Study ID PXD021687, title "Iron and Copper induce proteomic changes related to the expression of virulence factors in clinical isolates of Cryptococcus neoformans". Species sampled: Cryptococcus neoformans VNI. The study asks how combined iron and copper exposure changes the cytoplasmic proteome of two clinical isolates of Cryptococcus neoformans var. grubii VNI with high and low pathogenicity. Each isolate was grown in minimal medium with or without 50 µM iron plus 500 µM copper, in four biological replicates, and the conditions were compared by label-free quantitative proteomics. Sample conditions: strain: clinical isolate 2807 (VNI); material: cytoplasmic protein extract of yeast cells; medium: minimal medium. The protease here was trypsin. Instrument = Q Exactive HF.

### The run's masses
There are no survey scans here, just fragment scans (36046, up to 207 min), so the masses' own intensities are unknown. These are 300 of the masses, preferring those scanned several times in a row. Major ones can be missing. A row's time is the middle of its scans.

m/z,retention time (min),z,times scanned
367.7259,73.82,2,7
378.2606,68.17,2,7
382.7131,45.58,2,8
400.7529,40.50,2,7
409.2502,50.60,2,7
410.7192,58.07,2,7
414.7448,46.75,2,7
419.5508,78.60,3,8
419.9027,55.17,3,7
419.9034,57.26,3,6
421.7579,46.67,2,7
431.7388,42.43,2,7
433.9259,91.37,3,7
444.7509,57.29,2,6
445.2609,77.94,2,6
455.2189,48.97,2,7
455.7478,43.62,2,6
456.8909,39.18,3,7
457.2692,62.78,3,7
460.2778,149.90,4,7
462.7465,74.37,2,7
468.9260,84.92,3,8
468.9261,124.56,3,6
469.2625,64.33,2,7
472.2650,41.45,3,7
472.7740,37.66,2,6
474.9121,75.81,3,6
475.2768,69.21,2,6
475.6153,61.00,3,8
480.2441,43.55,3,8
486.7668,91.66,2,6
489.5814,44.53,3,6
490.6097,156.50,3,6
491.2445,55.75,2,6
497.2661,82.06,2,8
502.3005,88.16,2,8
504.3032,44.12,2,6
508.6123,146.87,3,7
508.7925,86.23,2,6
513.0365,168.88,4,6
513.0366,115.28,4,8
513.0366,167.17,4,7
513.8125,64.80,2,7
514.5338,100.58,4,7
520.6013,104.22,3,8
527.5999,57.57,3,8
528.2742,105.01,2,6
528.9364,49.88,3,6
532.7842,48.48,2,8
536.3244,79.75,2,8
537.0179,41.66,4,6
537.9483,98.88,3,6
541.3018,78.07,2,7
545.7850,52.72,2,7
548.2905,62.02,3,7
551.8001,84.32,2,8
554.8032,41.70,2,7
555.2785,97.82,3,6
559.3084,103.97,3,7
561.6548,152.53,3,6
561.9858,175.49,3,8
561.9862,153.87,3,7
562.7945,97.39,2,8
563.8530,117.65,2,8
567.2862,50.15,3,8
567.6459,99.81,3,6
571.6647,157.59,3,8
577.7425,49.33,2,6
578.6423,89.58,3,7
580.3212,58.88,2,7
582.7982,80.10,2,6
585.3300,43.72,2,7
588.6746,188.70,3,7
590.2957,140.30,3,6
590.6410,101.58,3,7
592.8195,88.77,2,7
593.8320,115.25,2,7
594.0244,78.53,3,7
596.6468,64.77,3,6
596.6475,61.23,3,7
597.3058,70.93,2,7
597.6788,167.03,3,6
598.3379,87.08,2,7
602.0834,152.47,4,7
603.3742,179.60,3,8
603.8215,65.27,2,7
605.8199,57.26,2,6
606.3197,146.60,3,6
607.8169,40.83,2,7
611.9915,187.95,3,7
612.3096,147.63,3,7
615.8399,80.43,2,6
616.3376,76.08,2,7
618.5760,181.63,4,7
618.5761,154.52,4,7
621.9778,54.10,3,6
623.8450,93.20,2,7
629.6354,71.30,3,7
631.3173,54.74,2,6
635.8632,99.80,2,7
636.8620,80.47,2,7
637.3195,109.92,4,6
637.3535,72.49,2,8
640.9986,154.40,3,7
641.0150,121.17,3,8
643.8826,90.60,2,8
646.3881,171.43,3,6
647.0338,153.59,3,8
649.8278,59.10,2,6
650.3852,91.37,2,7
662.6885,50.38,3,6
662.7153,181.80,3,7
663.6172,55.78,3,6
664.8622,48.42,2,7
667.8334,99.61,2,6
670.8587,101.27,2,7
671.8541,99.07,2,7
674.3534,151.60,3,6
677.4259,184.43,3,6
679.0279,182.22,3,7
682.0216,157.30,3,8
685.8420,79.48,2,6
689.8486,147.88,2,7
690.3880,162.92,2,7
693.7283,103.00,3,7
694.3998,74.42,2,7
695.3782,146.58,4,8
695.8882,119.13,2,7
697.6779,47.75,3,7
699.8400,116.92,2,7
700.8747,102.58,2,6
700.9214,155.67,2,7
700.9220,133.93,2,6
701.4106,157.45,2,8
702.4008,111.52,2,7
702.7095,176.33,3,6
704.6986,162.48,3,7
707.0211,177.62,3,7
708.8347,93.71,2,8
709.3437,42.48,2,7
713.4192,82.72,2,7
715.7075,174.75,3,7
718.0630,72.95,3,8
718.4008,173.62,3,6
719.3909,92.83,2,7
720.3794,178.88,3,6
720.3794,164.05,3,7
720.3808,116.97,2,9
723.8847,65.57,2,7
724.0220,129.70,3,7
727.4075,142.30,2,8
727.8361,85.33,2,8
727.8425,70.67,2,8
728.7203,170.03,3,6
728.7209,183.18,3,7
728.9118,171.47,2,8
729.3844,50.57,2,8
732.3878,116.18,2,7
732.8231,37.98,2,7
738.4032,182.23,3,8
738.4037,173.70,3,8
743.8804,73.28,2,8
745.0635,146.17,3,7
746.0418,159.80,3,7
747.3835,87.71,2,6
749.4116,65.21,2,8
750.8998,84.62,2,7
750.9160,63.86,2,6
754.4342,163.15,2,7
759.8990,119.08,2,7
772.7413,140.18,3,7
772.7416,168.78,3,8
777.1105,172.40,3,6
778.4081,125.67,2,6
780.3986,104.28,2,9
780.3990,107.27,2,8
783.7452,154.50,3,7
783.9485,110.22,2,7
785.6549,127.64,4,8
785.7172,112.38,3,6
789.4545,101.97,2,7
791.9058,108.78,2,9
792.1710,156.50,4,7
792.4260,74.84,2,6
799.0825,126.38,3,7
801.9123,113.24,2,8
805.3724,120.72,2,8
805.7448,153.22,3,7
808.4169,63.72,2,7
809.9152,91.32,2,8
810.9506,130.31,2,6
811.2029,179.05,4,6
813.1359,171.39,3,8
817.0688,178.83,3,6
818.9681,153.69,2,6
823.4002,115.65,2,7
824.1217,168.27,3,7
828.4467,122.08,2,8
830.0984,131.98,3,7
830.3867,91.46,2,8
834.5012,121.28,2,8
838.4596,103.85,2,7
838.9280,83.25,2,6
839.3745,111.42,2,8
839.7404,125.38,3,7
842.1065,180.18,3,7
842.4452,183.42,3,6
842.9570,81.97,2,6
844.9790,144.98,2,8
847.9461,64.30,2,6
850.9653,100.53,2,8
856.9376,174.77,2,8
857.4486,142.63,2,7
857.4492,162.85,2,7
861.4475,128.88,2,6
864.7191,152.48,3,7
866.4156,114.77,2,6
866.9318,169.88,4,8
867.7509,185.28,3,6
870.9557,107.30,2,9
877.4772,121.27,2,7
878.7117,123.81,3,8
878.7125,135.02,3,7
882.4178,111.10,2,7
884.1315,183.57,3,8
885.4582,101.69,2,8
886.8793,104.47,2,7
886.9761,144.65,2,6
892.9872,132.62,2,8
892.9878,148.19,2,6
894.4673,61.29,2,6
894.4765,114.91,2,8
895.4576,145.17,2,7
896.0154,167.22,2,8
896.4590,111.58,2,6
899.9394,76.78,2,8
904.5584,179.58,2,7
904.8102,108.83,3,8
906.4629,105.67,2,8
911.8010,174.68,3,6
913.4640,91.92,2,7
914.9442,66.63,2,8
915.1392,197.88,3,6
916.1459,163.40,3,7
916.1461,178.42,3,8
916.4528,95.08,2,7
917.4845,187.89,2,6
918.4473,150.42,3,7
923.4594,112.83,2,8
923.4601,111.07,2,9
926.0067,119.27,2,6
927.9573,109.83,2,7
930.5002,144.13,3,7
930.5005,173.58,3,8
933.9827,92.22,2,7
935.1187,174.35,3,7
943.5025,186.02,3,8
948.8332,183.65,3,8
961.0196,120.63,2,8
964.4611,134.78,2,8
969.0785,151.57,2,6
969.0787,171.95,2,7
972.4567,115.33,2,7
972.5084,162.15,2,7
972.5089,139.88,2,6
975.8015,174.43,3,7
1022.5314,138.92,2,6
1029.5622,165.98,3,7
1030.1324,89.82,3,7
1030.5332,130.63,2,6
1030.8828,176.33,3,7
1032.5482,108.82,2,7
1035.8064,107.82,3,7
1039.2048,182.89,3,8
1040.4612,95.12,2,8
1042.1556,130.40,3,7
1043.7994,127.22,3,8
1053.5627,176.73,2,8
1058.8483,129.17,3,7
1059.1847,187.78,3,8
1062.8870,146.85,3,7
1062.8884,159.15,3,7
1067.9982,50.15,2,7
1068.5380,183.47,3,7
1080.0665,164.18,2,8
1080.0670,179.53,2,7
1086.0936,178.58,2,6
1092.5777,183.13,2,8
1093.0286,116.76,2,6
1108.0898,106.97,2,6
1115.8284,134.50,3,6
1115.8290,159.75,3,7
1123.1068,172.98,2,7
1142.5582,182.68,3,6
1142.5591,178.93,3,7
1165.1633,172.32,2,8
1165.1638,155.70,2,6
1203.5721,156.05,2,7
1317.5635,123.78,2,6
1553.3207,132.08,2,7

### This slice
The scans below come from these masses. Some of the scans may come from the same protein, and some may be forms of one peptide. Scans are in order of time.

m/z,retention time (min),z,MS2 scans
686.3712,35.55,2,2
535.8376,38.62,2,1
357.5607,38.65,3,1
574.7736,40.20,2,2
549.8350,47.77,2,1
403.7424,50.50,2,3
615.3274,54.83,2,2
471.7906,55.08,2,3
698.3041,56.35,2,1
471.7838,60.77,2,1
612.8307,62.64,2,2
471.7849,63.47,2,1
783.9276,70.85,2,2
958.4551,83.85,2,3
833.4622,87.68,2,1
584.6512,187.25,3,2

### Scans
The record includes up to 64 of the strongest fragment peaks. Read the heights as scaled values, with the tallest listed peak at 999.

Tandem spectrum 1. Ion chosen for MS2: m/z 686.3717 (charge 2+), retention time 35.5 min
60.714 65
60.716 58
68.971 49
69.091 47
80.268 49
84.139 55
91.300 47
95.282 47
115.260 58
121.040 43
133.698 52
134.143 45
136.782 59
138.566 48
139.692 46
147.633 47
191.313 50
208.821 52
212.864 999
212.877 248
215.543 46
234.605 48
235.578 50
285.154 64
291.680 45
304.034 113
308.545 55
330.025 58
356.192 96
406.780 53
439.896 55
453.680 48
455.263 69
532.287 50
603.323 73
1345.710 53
Best hit: VGQAVNTVAQAGTR - fairly high
Peak assignments:
356.19,b4
603.32,y6
455.26,b5
285.15,b3
532.29,y5

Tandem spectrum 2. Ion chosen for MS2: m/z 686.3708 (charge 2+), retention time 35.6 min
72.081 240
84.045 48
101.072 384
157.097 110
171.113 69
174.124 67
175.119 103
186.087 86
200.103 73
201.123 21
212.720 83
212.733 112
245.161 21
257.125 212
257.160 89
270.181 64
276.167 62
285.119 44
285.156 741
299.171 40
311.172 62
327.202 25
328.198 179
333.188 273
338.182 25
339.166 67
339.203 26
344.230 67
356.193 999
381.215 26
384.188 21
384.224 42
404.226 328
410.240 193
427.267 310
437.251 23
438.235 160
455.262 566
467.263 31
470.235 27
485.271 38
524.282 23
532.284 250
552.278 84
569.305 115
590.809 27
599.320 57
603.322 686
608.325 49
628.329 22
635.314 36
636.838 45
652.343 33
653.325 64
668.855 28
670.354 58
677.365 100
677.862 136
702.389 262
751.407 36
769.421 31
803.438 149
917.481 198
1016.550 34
Same precursor as scan 1 and at about the same time. Recurring here: scan 1's b3, b4, b5, y5 and y6.
Best hit: VGQAVNTVAQAGTR - high
Peak assignments:
356.19,b4
285.16,b3
603.32,y6
455.26,b5
101.07,imm(Q)
404.23,y4
427.27,a5
333.19,y3
702.39,y7
532.28,y5
72.08,imm(V)
257.13,internal GQA
917.48,y9
328.20,a4
438.24,b5-NH3
803.44,y8
677.86,precursor-NH3^2+
569.31,b6
157.10,b2
175.12,y1
677.37,precursor-H2O^2+
257.16,a3
186.09,internal GQ
552.28,b6-NH3
200.10,internal QA
171.11,internal AV
339.17,b4-NH3
653.33,b7-NH3
276.17,y2
670.35,b7
599.32,y12-H2O^2+
608.33,y12^2+
84.05,imm(Q-NH3)
636.84,y13^2+
299.17,internal QAV
751.41,b8-H2O
1016.55,y10
652.34,b7-H2O
769.42,b8
338.18,b4-H2O
437.25,b5-H2O
628.33,y13-NH3^2+
201.12,internal TV

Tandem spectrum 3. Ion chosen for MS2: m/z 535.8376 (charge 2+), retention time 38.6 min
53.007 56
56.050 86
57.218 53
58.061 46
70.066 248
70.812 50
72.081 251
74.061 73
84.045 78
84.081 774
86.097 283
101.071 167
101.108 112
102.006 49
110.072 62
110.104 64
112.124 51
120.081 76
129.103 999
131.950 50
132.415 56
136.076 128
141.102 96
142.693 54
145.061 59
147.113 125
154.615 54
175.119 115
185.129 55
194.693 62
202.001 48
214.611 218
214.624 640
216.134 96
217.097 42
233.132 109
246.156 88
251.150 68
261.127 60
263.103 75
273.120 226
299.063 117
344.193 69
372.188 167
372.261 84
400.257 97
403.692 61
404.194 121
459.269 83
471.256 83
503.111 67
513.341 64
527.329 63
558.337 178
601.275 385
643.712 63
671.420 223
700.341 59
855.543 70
Best hit: KSAILVNVAR - high
Peak assignments:
84.08,imm(K-NH3)
86.10,imm(L/I)
72.08,imm(V)
671.42,y6
558.34,y5
175.12,y1
101.11,a1
400.26,b4
216.13,b2
246.16,y2
372.26,a4
459.27,y4
855.54,y8
513.34,b5
527.33,precursor-NH3^2+

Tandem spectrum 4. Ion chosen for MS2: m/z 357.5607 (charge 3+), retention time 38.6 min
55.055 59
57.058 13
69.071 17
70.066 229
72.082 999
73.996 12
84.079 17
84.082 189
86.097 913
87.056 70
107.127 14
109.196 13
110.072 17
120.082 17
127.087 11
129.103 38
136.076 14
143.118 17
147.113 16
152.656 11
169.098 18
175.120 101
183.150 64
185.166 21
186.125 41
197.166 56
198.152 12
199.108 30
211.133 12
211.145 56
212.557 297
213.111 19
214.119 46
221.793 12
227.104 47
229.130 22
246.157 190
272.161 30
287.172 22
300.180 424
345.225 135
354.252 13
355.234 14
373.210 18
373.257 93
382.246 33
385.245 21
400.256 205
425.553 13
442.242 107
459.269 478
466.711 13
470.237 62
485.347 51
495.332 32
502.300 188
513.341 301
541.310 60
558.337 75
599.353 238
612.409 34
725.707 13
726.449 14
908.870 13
The same neutral mass as scan 3, at another charge and at about the same time. The peaks in common include scan 3's b4, b5, y1, y2, y4 and y5.
Best hit: KSAILVNVAR - high
Peak assignments:
72.08,imm(V)
86.10,imm(L/I)
459.27,y4
513.34,b5
400.26,b4
246.16,y2
84.08,imm(K-NH3)
345.23,y3
442.24,y4-NH3
175.12,y1
558.34,y5
87.06,imm(N)
541.31,y5-NH3
485.35,a5
214.12,internal VN
186.13,internal VN-CO
612.41,b6
382.25,b4-H2O
495.33,b5-H2O
272.16,internal SAI
199.11,b2-NH3
229.13,y2-NH3
287.17,b3
385.25,internal SAIL
726.45,b7

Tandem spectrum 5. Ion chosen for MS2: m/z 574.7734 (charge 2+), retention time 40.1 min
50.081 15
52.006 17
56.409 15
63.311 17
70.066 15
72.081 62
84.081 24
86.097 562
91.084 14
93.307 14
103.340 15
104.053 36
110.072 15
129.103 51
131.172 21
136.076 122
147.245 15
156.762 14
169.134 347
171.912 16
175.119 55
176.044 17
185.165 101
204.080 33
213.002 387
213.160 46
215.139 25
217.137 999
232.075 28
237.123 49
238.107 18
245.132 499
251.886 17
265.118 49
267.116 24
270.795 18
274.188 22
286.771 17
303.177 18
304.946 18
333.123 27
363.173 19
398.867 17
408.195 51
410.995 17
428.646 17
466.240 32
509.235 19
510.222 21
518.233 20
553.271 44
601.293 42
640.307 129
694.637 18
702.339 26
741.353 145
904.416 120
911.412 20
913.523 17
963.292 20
Best hit: IMYTSSYQR - high
Peak assignments:
217.14,a2
86.10,imm(L/I)
245.13,b2
741.35,y6
640.31,y5
136.08,imm(Y)
904.42,y7
175.12,y1
408.20,b3
265.12,internal YT
237.12,internal YT-CO
553.27,y4
104.05,imm(M)
466.24,y3
518.23,y8^2+
303.18,y2

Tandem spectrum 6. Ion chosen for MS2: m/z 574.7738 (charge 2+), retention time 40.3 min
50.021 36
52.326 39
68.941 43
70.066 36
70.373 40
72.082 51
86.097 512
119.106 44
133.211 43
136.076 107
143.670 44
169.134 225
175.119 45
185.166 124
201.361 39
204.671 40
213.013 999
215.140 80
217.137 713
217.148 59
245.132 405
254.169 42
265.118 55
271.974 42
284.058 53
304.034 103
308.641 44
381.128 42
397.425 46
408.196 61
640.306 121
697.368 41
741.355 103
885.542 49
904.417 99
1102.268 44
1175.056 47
The same precursor as scan 5 and at about the same time. The peaks in common include scan 5's b2, b3, y1, y5, y6 and y7.
Best hit: IMYTSSYQR - high
Peak assignments:
217.14,a2
86.10,imm(L/I)
245.13,b2
640.31,y5
136.08,imm(Y)
741.36,y6
904.42,y7
408.20,b3
265.12,internal YT
175.12,y1

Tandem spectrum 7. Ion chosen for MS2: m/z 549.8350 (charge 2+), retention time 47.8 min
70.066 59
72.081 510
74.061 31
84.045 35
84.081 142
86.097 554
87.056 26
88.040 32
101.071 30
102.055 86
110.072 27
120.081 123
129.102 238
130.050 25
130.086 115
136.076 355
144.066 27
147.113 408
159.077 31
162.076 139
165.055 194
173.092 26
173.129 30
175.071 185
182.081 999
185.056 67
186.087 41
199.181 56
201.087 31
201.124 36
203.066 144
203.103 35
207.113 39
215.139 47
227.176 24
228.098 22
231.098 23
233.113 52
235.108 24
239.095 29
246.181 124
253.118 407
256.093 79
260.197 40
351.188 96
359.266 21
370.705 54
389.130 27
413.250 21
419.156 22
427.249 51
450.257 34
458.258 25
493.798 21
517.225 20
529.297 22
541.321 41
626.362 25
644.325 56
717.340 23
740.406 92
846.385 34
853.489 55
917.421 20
Best hit: RIGEGINLVK - fairly high
Peak assignments:
86.10,imm(L/I)
72.08,imm(V)
147.11,y1
129.10,y1-H2O
84.08,imm(K-NH3)
246.18,y2
130.09,y1-NH3
740.41,b7
102.06,imm(E)
853.49,b8
370.71,b7^2+
427.25,b8^2+
541.32,precursor-NH3^2+
84.05,imm(E-H2O)
87.06,imm(N)
626.36,b6
359.27,y3

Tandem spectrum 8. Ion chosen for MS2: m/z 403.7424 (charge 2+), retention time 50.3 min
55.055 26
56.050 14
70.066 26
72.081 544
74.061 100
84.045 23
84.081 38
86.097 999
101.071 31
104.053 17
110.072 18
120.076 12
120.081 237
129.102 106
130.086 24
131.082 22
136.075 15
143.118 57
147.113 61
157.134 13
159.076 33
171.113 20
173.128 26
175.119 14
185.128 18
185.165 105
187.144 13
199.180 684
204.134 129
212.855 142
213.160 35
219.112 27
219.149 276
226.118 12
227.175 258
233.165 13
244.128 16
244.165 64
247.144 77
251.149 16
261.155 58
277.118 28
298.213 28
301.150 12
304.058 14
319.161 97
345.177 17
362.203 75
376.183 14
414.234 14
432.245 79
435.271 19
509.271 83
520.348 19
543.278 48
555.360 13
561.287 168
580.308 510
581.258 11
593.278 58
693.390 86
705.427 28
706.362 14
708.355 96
Best hit: LLAFTNK - high
Peak assignments:
86.10,imm(L/I)
199.18,a2
580.31,y5
227.18,b2
120.08,imm(F)
129.10,y1-H2O
74.06,imm(T)
693.39,y6
509.27,y4
362.20,y3
147.11,y1
261.16,y2
84.08,imm(K-NH3)
298.21,b3
219.11,internal AF
130.09,y1-NH3
185.13,internal LA
345.18,y3-NH3
244.13,y2-NH3
157.13,internal LA-CO

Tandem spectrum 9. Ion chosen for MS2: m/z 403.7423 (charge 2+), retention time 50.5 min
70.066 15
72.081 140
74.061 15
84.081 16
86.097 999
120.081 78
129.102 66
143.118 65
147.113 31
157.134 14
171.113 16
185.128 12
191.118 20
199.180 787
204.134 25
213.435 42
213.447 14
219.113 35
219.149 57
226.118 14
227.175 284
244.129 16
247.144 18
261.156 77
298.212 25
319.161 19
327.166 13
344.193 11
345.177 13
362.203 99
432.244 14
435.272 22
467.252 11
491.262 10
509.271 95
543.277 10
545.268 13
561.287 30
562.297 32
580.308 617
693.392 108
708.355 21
Same precursor as scan 8 and at about the same time. Shared peaks include scan 8's b2, b3, y1, y2, y3, y4, y5 and y6.
Best hit: LLAFTNK - high
Peak assignments:
86.10,imm(L/I)
199.18,a2
580.31,y5
227.18,b2
693.39,y6
362.20,y3
509.27,y4
120.08,imm(F)
261.16,y2
129.10,y1-H2O
219.11,internal AF
562.30,y5-H2O
147.11,y1
298.21,b3
191.12,internal AF-CO
84.08,imm(K-NH3)
244.13,y2-NH3
74.06,imm(T)
157.13,internal LA-CO
345.18,y3-NH3
185.13,internal LA
344.19,y3-H2O
491.26,y4-H2O

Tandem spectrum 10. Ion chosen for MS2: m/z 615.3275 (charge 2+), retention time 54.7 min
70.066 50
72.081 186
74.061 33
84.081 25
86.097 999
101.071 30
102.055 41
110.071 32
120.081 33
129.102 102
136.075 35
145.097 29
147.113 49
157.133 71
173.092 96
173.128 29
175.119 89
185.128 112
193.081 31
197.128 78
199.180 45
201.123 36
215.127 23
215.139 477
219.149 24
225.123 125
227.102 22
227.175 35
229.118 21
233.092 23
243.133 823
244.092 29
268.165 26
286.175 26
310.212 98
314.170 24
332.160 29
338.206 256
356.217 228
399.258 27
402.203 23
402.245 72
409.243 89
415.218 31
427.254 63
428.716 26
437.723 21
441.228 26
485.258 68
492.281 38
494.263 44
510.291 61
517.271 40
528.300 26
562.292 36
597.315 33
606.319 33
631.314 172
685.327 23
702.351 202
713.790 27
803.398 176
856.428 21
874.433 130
Best hit: ELIATANDNLR - high
Peak assignments:
86.10,imm(L/I)
243.13,b2
215.14,a2
338.21,b3-H2O
356.22,b3
702.35,y6
803.40,y7
631.31,y5
874.43,y8
225.12,b2-H2O
185.13,internal IA
173.09,internal AT
175.12,y1
409.24,b4-H2O
402.25,y3
157.13,internal IA-CO
485.26,y9-H2O^2+
427.25,b4
510.29,b5-H2O
199.18,internal LI-CO
494.26,y9^2+
102.06,a1
517.27,y4
227.18,internal LI
606.32,precursor-H2O^2+
74.06,imm(T)
145.10,internal AT-CO
399.26,a4
268.17,internal IAT-H2O
428.72,y8-H2O^2+
286.18,internal IAT
528.30,b5
685.33,y6-NH3
402.20,y7^2+
437.72,y8^2+
856.43,y8-H2O

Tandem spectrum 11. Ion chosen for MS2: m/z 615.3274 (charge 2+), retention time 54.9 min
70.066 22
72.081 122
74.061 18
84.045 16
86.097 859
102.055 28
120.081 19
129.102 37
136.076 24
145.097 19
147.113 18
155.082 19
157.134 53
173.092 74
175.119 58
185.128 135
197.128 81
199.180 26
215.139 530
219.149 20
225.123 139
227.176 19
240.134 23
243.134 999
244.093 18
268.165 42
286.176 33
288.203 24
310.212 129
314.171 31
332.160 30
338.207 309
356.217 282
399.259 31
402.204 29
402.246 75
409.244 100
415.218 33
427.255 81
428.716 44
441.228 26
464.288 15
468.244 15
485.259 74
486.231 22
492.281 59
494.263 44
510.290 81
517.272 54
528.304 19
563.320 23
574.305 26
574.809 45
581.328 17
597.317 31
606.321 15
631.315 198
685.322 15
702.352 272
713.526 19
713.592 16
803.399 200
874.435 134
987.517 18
The same precursor as scan 10 and at about the same time. The peaks in common include that scan's y3, y4, y5, y6, y7, y7^2+, y8 and y9^2+.
Best hit: ELIATANDNLR - high
Peak assignments:
243.13,b2
86.10,imm(L/I)
215.14,a2
338.21,b3-H2O
356.22,b3
702.35,y6
803.40,y7
631.32,y5
225.12,b2-H2O
185.13,internal IA
874.44,y8
409.24,b4-H2O
427.26,b4
510.29,b5-H2O
402.25,y3
485.26,y9-H2O^2+
173.09,internal AT
175.12,y1
517.27,y4
157.13,internal IA-CO
494.26,y9^2+
428.72,y8-H2O^2+
268.17,internal IAT-H2O
286.18,internal IAT
399.26,a4
402.20,y7^2+
102.06,a1
199.18,internal LI-CO
288.20,y2
145.10,internal AT-CO
227.18,internal LI
155.08,internal AT-H2O
528.30,b5
987.52,y9
74.06,imm(T)
581.33,b6-H2O
84.05,imm(E-H2O)
685.32,y6-NH3
606.32,precursor-H2O^2+

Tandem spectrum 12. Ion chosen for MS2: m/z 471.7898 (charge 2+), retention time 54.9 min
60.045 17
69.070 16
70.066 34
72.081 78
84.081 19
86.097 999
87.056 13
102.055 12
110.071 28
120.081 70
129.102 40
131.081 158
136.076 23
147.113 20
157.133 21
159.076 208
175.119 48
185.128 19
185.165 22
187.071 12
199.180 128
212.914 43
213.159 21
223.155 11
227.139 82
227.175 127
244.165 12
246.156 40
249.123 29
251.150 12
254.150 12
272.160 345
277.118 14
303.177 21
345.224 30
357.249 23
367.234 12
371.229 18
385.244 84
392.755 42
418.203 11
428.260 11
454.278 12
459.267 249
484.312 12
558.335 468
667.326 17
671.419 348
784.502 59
Compared with scan 4, this peptide measures about 128.10 Da lighter. The peaks in common include that scan's y1, y2, y3, y4 and y5. Moved by the same mass: scan 4's b3 to 159.08 (b2 here), b4 to 272.16 (b3 here), b5 to 385.24 (b4 here), b6 to 484.31 (b5 here).
Best hit: SAILVNVAR - high
Peak assignments:
86.10,imm(L/I)
558.34,y5
671.42,y6
272.16,b3
459.27,y4
159.08,b2
131.08,a2
199.18,internal IL-CO
227.18,internal IL
385.24,b4
72.08,imm(V)
784.50,y7
175.12,y1
392.76,y7^2+
246.16,y2
345.22,y3
357.25,a4
185.17,internal LV-CO
213.16,internal LV
157.13,internal AI-CO
185.13,internal AI
60.05,a1
87.06,imm(N)
254.15,b3-H2O
367.23,b4-H2O
484.31,b5
244.17,a3

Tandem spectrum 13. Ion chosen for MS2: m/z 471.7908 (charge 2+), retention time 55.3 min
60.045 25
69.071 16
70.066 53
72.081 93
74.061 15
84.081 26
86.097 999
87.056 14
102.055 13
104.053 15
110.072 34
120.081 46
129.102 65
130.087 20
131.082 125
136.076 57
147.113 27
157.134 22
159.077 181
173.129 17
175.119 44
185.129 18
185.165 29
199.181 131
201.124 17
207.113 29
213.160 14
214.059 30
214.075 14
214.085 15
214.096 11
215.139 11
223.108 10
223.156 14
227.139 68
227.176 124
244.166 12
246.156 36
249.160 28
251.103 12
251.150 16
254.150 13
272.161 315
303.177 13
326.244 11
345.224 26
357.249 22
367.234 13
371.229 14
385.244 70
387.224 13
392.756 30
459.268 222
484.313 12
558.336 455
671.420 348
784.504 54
The same precursor as scan 12 and at about the same time. The peaks in common include scan 12's y1, y2, y3, y4, y5, y6, y7 and y7^2+.
Best hit: SAILVNVAR - high
Peak assignments:
86.10,imm(L/I)
558.34,y5
671.42,y6
272.16,b3
459.27,y4
159.08,b2
199.18,internal IL-CO
131.08,a2
227.18,internal IL
72.08,imm(V)
385.24,b4
784.50,y7
175.12,y1
246.16,y2
392.76,y7^2+
185.17,internal LV-CO
345.22,y3
60.05,a1
357.25,a4
157.13,internal AI-CO
185.13,internal AI
87.06,imm(N)
213.16,internal LV
367.23,b4-H2O
254.15,b3-H2O
244.17,a3
484.31,b5
326.24,internal ILV

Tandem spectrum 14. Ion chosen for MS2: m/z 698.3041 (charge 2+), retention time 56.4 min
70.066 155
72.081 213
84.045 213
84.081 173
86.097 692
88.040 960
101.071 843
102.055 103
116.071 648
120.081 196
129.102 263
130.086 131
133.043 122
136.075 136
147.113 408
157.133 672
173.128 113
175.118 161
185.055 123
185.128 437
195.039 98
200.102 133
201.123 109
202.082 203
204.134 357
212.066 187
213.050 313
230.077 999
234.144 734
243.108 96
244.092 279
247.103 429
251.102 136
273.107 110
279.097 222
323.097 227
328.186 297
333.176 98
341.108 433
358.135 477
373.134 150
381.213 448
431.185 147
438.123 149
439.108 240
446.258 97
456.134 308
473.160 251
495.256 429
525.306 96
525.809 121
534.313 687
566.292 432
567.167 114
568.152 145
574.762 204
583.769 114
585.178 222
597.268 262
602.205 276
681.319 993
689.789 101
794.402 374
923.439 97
Best hit: DNQDEIDANFSK - high
Peak assignments:
230.08,b2
681.32,y6
88.04,a1
101.07,imm(Q)
234.14,y2
86.10,imm(L/I)
358.14,b3
381.21,y3
341.11,b3-NH3
566.29,y5
495.26,y4
147.11,y1
794.40,y7
213.05,b2-NH3
456.13,b4-NH3
244.09,internal QD
602.21,b5
129.10,y1-H2O
473.16,b4
585.18,b5-NH3
84.05,imm(E-H2O)
574.76,y10-H2O^2+
202.08,a2
120.08,imm(F)
212.07,b2-H2O
84.08,imm(K-NH3)
373.13,internal QDE
130.09,y1-NH3
583.77,y10^2+
102.06,imm(E)
689.79,precursor-NH3^2+
923.44,y8
243.11,internal NQ

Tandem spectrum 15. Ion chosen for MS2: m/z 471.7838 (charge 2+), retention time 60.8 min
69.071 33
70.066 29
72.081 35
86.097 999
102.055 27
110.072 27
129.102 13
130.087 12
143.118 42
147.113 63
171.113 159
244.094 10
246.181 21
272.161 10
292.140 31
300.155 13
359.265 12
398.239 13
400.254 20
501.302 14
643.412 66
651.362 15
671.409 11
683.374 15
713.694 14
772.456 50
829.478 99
Relative to scan 7, the neutral mass is about 156.10 Da lighter. Shared peaks include that scan's y1, y2 and y3.
Best hit: IGEGINLVK - high
Peak assignments:
86.10,imm(L/I)
171.11,b2
829.48,y8
643.41,y6
147.11,y1
772.46,y7
143.12,a2
72.08,imm(V)
102.06,imm(E)
246.18,y2
129.10,y1-H2O
300.16,b3
398.24,internal GINL
130.09,y1-NH3
359.27,y3
272.16,a3
244.09,internal GEG

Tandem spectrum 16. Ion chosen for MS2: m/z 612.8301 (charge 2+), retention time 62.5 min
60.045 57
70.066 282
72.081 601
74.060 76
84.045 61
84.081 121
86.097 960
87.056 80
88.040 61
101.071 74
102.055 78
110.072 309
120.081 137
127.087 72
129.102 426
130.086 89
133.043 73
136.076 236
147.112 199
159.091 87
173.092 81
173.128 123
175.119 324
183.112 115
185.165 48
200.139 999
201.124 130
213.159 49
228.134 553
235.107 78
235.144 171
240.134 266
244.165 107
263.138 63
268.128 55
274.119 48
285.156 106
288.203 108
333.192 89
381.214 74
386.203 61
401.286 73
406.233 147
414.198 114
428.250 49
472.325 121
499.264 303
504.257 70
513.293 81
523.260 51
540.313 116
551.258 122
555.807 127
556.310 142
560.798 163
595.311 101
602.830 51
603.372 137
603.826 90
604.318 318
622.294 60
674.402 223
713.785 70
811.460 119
Best hit: NLGEHAMAILR - high
Peak assignments:
200.14,a2
86.10,imm(L/I)
228.13,b2
175.12,y1
604.32,precursor-NH3^2+
110.07,imm(H)
499.26,y9^2+
674.40,y6
406.23,y7^2+
556.31,y10^2+ isotope
555.81,y10^2+
551.26,b5
472.33,y4
811.46,y7
414.20,b4
288.20,y2
285.16,b3
603.83,precursor-H2O^2+
87.06,a1
102.06,imm(E)
401.29,y3
386.20,a4
84.05,imm(E-H2O)
622.29,b6
268.13,b3-NH3
523.26,a5
274.12,internal AMA

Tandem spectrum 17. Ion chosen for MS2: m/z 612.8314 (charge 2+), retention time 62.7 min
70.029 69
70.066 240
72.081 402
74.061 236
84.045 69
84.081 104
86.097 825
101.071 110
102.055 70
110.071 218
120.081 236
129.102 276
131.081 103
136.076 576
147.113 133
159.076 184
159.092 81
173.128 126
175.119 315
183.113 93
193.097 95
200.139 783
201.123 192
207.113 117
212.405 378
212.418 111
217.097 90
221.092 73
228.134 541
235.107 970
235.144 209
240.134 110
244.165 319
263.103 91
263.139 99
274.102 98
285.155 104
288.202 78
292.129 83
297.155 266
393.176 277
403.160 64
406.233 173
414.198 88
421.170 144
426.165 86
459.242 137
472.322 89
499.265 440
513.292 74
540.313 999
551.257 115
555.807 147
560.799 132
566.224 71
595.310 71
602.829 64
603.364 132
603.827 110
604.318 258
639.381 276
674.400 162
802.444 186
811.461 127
Same precursor as scan 16 and at about the same time. The peaks in common include that scan's y1, y2, y4, y6, y7, y7^2+, y9^2+ and y10^2+.
Best hit: NLGEHAMAILR - high
Peak assignments:
86.10,imm(L/I)
200.14,a2
228.13,b2
499.27,y9^2+
175.12,y1
604.32,precursor-NH3^2+
110.07,imm(H)
406.23,y7^2+
674.40,y6
555.81,y10^2+
603.36,y5
811.46,y7
551.26,b5
603.83,precursor-H2O^2+
285.16,b3
472.32,y4
414.20,b4
288.20,y2
102.06,imm(E)
84.05,imm(E-H2O)
Probably mixed in: TGDFYVPAQPK, 2+, precursor 611.81. Ions: y1 147.11, b2 159.08, y2 244.17, b3 274.10, b4 421.17, y5 540.31, y6 639.38, y7 802.44

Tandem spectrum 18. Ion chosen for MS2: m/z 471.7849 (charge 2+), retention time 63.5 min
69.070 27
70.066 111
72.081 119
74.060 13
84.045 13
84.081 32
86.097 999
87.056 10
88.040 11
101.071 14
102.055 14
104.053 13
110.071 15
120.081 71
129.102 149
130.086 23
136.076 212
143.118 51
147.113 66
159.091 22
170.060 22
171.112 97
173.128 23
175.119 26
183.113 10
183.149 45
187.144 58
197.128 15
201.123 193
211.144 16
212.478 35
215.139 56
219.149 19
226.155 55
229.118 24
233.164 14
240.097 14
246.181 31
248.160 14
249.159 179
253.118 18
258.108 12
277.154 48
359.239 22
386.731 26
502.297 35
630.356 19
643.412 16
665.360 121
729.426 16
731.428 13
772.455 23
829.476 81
Same precursor as scan 15, but 3 min later. Recurring here: scan 15's b2, y1, y2, y6, y7 and y8.
Best hit: IGEGINLVK - high
Peak assignments:
86.10,imm(L/I)
129.10,y1-H2O
72.08,imm(V)
171.11,b2
829.48,y8
147.11,y1
143.12,a2
84.08,imm(K-NH3)
246.18,y2
386.73,y7^2+
772.46,y7
130.09,y1-NH3
643.41,y6
102.06,imm(E)
84.05,imm(E-H2O)
87.06,imm(N)

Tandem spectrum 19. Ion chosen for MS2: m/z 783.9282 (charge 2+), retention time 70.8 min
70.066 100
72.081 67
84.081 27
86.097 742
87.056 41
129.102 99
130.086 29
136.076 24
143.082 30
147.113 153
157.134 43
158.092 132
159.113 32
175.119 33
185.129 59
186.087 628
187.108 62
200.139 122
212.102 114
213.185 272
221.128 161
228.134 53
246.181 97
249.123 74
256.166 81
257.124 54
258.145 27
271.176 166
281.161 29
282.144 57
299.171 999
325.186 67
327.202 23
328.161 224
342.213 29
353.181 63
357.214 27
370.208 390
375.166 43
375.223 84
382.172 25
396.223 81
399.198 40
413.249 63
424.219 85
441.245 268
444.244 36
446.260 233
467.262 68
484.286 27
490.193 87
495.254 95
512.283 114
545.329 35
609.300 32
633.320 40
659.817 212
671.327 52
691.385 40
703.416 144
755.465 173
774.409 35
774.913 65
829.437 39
Best hit: NAIAAANGEPLVAEVK - high
Peak assignments:
299.17,b3
86.10,imm(L/I)
186.09,b2
370.21,b4
441.25,b5
446.26,y4
328.16,internal AAAN
755.47,y7
271.18,a3
147.11,y1
158.09,a2
512.28,b6
70.07,imm(P)
129.10,y1-H2O
246.18,y2
495.25,b6-NH3
424.22,b5-NH3
375.22,y3
256.17,internal AIA
72.08,imm(V)
353.18,b4-NH3
413.25,a5
185.13,internal AI
282.14,b3-NH3
257.12,internal AAN
157.13,internal AI-CO
87.06,a1
691.39,y14^2+
545.33,y5
609.30,b7-NH3
143.08,internal AA
130.09,y1-NH3
342.21,a4
281.16,b3-H2O
484.29,a6
357.21,y3-H2O
84.08,imm(K-NH3)
327.20,internal AIAA

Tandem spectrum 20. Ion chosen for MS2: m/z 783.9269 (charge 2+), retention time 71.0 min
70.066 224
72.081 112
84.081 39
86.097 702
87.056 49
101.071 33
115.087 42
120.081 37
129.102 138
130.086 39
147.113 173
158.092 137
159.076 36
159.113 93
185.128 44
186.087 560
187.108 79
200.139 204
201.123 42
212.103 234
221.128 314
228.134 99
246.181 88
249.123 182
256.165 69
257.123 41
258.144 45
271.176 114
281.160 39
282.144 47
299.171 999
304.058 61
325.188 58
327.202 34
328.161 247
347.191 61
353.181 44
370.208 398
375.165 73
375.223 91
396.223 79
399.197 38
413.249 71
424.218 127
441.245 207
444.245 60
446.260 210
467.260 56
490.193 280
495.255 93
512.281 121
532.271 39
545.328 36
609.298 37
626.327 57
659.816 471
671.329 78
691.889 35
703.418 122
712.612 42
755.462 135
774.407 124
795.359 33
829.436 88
Same precursor as scan 19 and at about the same time. Shared peaks include that scan's b5, b6, y1, y2, y3, y4, y5 and y7.
Best hit: NAIAAANGEPLVAEVK - high
Peak assignments:
299.17,b3
86.10,imm(L/I)
186.09,b2
370.21,b4
328.16,internal AAAN
70.07,imm(P)
446.26,y4
441.25,b5
147.11,y1
129.10,y1-H2O
158.09,a2
755.46,y7
424.22,b5-NH3
512.28,b6
271.18,a3
72.08,imm(V)
495.26,b6-NH3
375.22,y3
246.18,y2
413.25,a5
256.17,internal AIA
626.33,b7
87.06,a1
282.14,b3-NH3
185.13,internal AI
353.18,b4-NH3
257.12,internal AAN
84.08,imm(K-NH3)
281.16,b3-H2O
130.09,y1-NH3
609.30,b7-NH3
545.33,y5
327.20,internal AIAA
795.36,b9-NH3

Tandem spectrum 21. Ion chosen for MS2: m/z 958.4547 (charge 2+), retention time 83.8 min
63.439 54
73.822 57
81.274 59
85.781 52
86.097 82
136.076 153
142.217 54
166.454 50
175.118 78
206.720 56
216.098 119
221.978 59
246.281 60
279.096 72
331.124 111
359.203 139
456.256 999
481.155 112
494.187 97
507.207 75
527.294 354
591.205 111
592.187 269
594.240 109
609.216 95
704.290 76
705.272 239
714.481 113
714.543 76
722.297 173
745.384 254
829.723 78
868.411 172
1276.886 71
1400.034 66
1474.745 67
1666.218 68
Best hit: QSDYDLIVNPEDAPPSR - high
Peak assignments:
456.26,y4
527.29,y5
592.19,b5-NH3
705.27,b6-NH3
722.30,b6
868.41,y8
136.08,imm(Y)
359.20,y3
216.10,b2
481.16,internal SDYD
331.12,b3
591.21,b5-H2O
494.19,b4
609.22,b5
86.10,imm(L/I)
175.12,y1
704.29,b6-H2O
507.21,internal DYDL
279.10,internal DY

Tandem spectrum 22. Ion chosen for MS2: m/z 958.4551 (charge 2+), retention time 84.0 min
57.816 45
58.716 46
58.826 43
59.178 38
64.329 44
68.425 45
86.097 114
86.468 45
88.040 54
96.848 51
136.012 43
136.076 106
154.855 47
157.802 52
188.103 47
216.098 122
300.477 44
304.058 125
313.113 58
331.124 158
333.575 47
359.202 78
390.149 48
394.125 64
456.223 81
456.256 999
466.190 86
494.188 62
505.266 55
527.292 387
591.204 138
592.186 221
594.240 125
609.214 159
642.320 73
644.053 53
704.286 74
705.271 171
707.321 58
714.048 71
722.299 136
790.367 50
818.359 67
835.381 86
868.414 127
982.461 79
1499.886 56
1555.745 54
Same precursor as scan 21 and at about the same time. Recurring here: that scan's b3, b4, b5, b6, y3, y4, y5 and y8.
Best hit: QSDYDLIVNPEDAPPSR - high
Peak assignments:
456.26,y4
527.29,y5
592.19,b5-NH3
705.27,b6-NH3
609.21,b5
331.12,b3
591.20,b5-H2O
722.30,b6
868.41,y8
216.10,b2
86.10,imm(L/I)
136.08,imm(Y)
466.19,a4
835.38,b7
982.46,y9
359.20,y3
704.29,b6-H2O
642.32,y6
818.36,b7-NH3
394.13,internal DYD
494.19,b4
313.11,b3-H2O
505.27,internal YDLI
88.04,imm(D)
188.10,a2

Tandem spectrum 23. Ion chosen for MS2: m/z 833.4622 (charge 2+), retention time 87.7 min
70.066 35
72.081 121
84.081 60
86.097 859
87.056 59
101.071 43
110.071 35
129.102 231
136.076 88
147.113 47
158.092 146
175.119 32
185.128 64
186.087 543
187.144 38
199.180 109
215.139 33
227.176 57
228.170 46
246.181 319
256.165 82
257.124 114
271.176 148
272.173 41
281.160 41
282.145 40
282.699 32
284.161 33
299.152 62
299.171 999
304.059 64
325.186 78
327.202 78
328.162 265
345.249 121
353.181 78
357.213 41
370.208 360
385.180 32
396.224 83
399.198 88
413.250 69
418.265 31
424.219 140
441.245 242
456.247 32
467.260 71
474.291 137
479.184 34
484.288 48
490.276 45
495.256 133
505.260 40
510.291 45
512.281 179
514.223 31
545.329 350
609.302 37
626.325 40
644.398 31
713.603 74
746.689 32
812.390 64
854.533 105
Relative to scan 19, the neutral mass is about 99.07 Da heavier. Shared peaks include that scan's b2, b3, b4, b5 and b6. Shifted by that mass: that scan's y1 to 246.18 (y2 here), y2 to 345.25 (y3 here), y3 to 474.29 (y4 here), y4 to 545.33 (y5 here), y5 to 644.40 (y6 here).
Best hit: NAIAAANGEPLVAEVKV - high
Peak assignments:
299.17,b3
86.10,imm(L/I)
186.09,b2
370.21,b4
545.33,y5
246.18,y2
328.16,internal AAAN
441.25,b5
512.28,b6
271.18,a3
158.09,a2
424.22,b5-NH3
474.29,y4
495.26,b6-NH3
345.25,y3
72.08,imm(V)
257.12,internal AAN
854.53,y8
256.17,internal AIA
353.18,b4-NH3
327.20,internal AIAA
413.25,a5
185.13,internal AI
812.39,b9
84.08,imm(K-NH3)
87.06,a1
484.29,a6
228.17,y2-H2O
510.29,internal PLVAE
357.21,internal EVK
281.16,b3-H2O
626.33,b7
282.15,b3-NH3
609.30,b7-NH3
70.07,imm(P)
644.40,y6

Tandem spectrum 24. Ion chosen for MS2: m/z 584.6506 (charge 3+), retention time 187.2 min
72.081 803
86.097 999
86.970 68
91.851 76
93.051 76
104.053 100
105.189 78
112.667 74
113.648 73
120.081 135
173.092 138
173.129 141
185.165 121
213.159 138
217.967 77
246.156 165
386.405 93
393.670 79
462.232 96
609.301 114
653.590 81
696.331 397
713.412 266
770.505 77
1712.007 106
Best hit: TAMAGLLSVLVSFTDAR - fairly high
Peak assignments:
86.10,imm(L/I)
72.08,imm(V)
696.33,y6
246.16,y2
213.16,internal VL
173.09,b2
120.08,imm(F)
185.17,internal VL-CO
609.30,y5
104.05,imm(M)
462.23,y4

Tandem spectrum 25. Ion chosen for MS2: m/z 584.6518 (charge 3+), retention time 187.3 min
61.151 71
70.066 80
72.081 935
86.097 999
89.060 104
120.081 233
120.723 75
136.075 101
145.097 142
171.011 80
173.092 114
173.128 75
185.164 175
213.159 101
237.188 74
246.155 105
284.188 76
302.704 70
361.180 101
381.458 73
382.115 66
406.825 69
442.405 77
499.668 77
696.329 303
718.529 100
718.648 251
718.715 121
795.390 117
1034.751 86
Same precursor as scan 24 and at about the same time. Recurring here: scan 24's b2, y2 and y6.
Best hit: TAMAGLLSVLVSFTDAR - fairly high
Peak assignments:
86.10,imm(L/I)
72.08,imm(V)
696.33,y6
120.08,imm(F)
185.16,internal VL-CO
145.10,a2
795.39,y7
173.09,b2
246.16,y2
213.16,internal VL
361.18,y3

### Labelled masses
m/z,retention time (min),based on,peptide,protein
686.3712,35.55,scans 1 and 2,VGQAVNTVAQAGTR,26S proteasome regulatory subunit RPN1 (J9W0R4)
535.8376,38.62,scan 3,KSAILVNVAR,Glyoxylate reductase (J9VZB1)
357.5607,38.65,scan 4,KSAILVNVAR,Glyoxylate reductase (J9VZB1)
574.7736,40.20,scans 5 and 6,IMYTSSYQR,Glyoxylate reductase (J9VZB1)
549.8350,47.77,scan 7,RIGEGINLVK,Glyoxylate reductase (J9VZB1)
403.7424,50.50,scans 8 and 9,LLAFTNK,Glyoxylate reductase (J9VZB1)
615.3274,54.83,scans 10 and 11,ELIATANDNLR,Glyoxylate reductase (J9VZB1)
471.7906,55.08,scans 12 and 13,SAILVNVAR,Glyoxylate reductase (J9VZB1)
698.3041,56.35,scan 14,DNQDEIDANFSK,Glyoxylate reductase (J9VZB1)
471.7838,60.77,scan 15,IGEGINLVK,Glyoxylate reductase (J9VZB1)
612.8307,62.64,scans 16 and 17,NLGEHAMAILR,Glyoxylate reductase (J9VZB1)
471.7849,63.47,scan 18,IGEGINLVK,Glyoxylate reductase (J9VZB1)
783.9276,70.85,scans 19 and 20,NAIAAANGEPLVAEVK,Glyoxylate reductase (J9VZB1)
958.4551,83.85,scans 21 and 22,QSDYDLIVNPEDAPPSR,Glyoxylate reductase (J9VZB1)
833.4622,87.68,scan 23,NAIAAANGEPLVAEVKV,Glyoxylate reductase (J9VZB1)
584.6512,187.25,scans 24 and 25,TAMAGLLSVLVSFTDAR,26S proteasome regulatory subunit RPN1 (J9W0R4)

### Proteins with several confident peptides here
- Scans 1, 2, 24 and 25: 2 peptides of 26S proteasome regulatory subunit RPN1 (CNAG_07863, J9W0R4). These scans cover residues 886-902 and 941-954 of its 1007 residues.
- Scans 3, 4, 5, 6, 7, 8, 9, 10, 11, 12, 13, 14, 15, 16, 17, 18, 19, 20, 21, 22 and 23: 12 peptides of Glyoxylate reductase (CNAG_01777, J9VZB1). These scans cover residues 9-36, 65-75, 124-133, 175-181, 187-207, 252-261 and 329-345 of its 345 residues.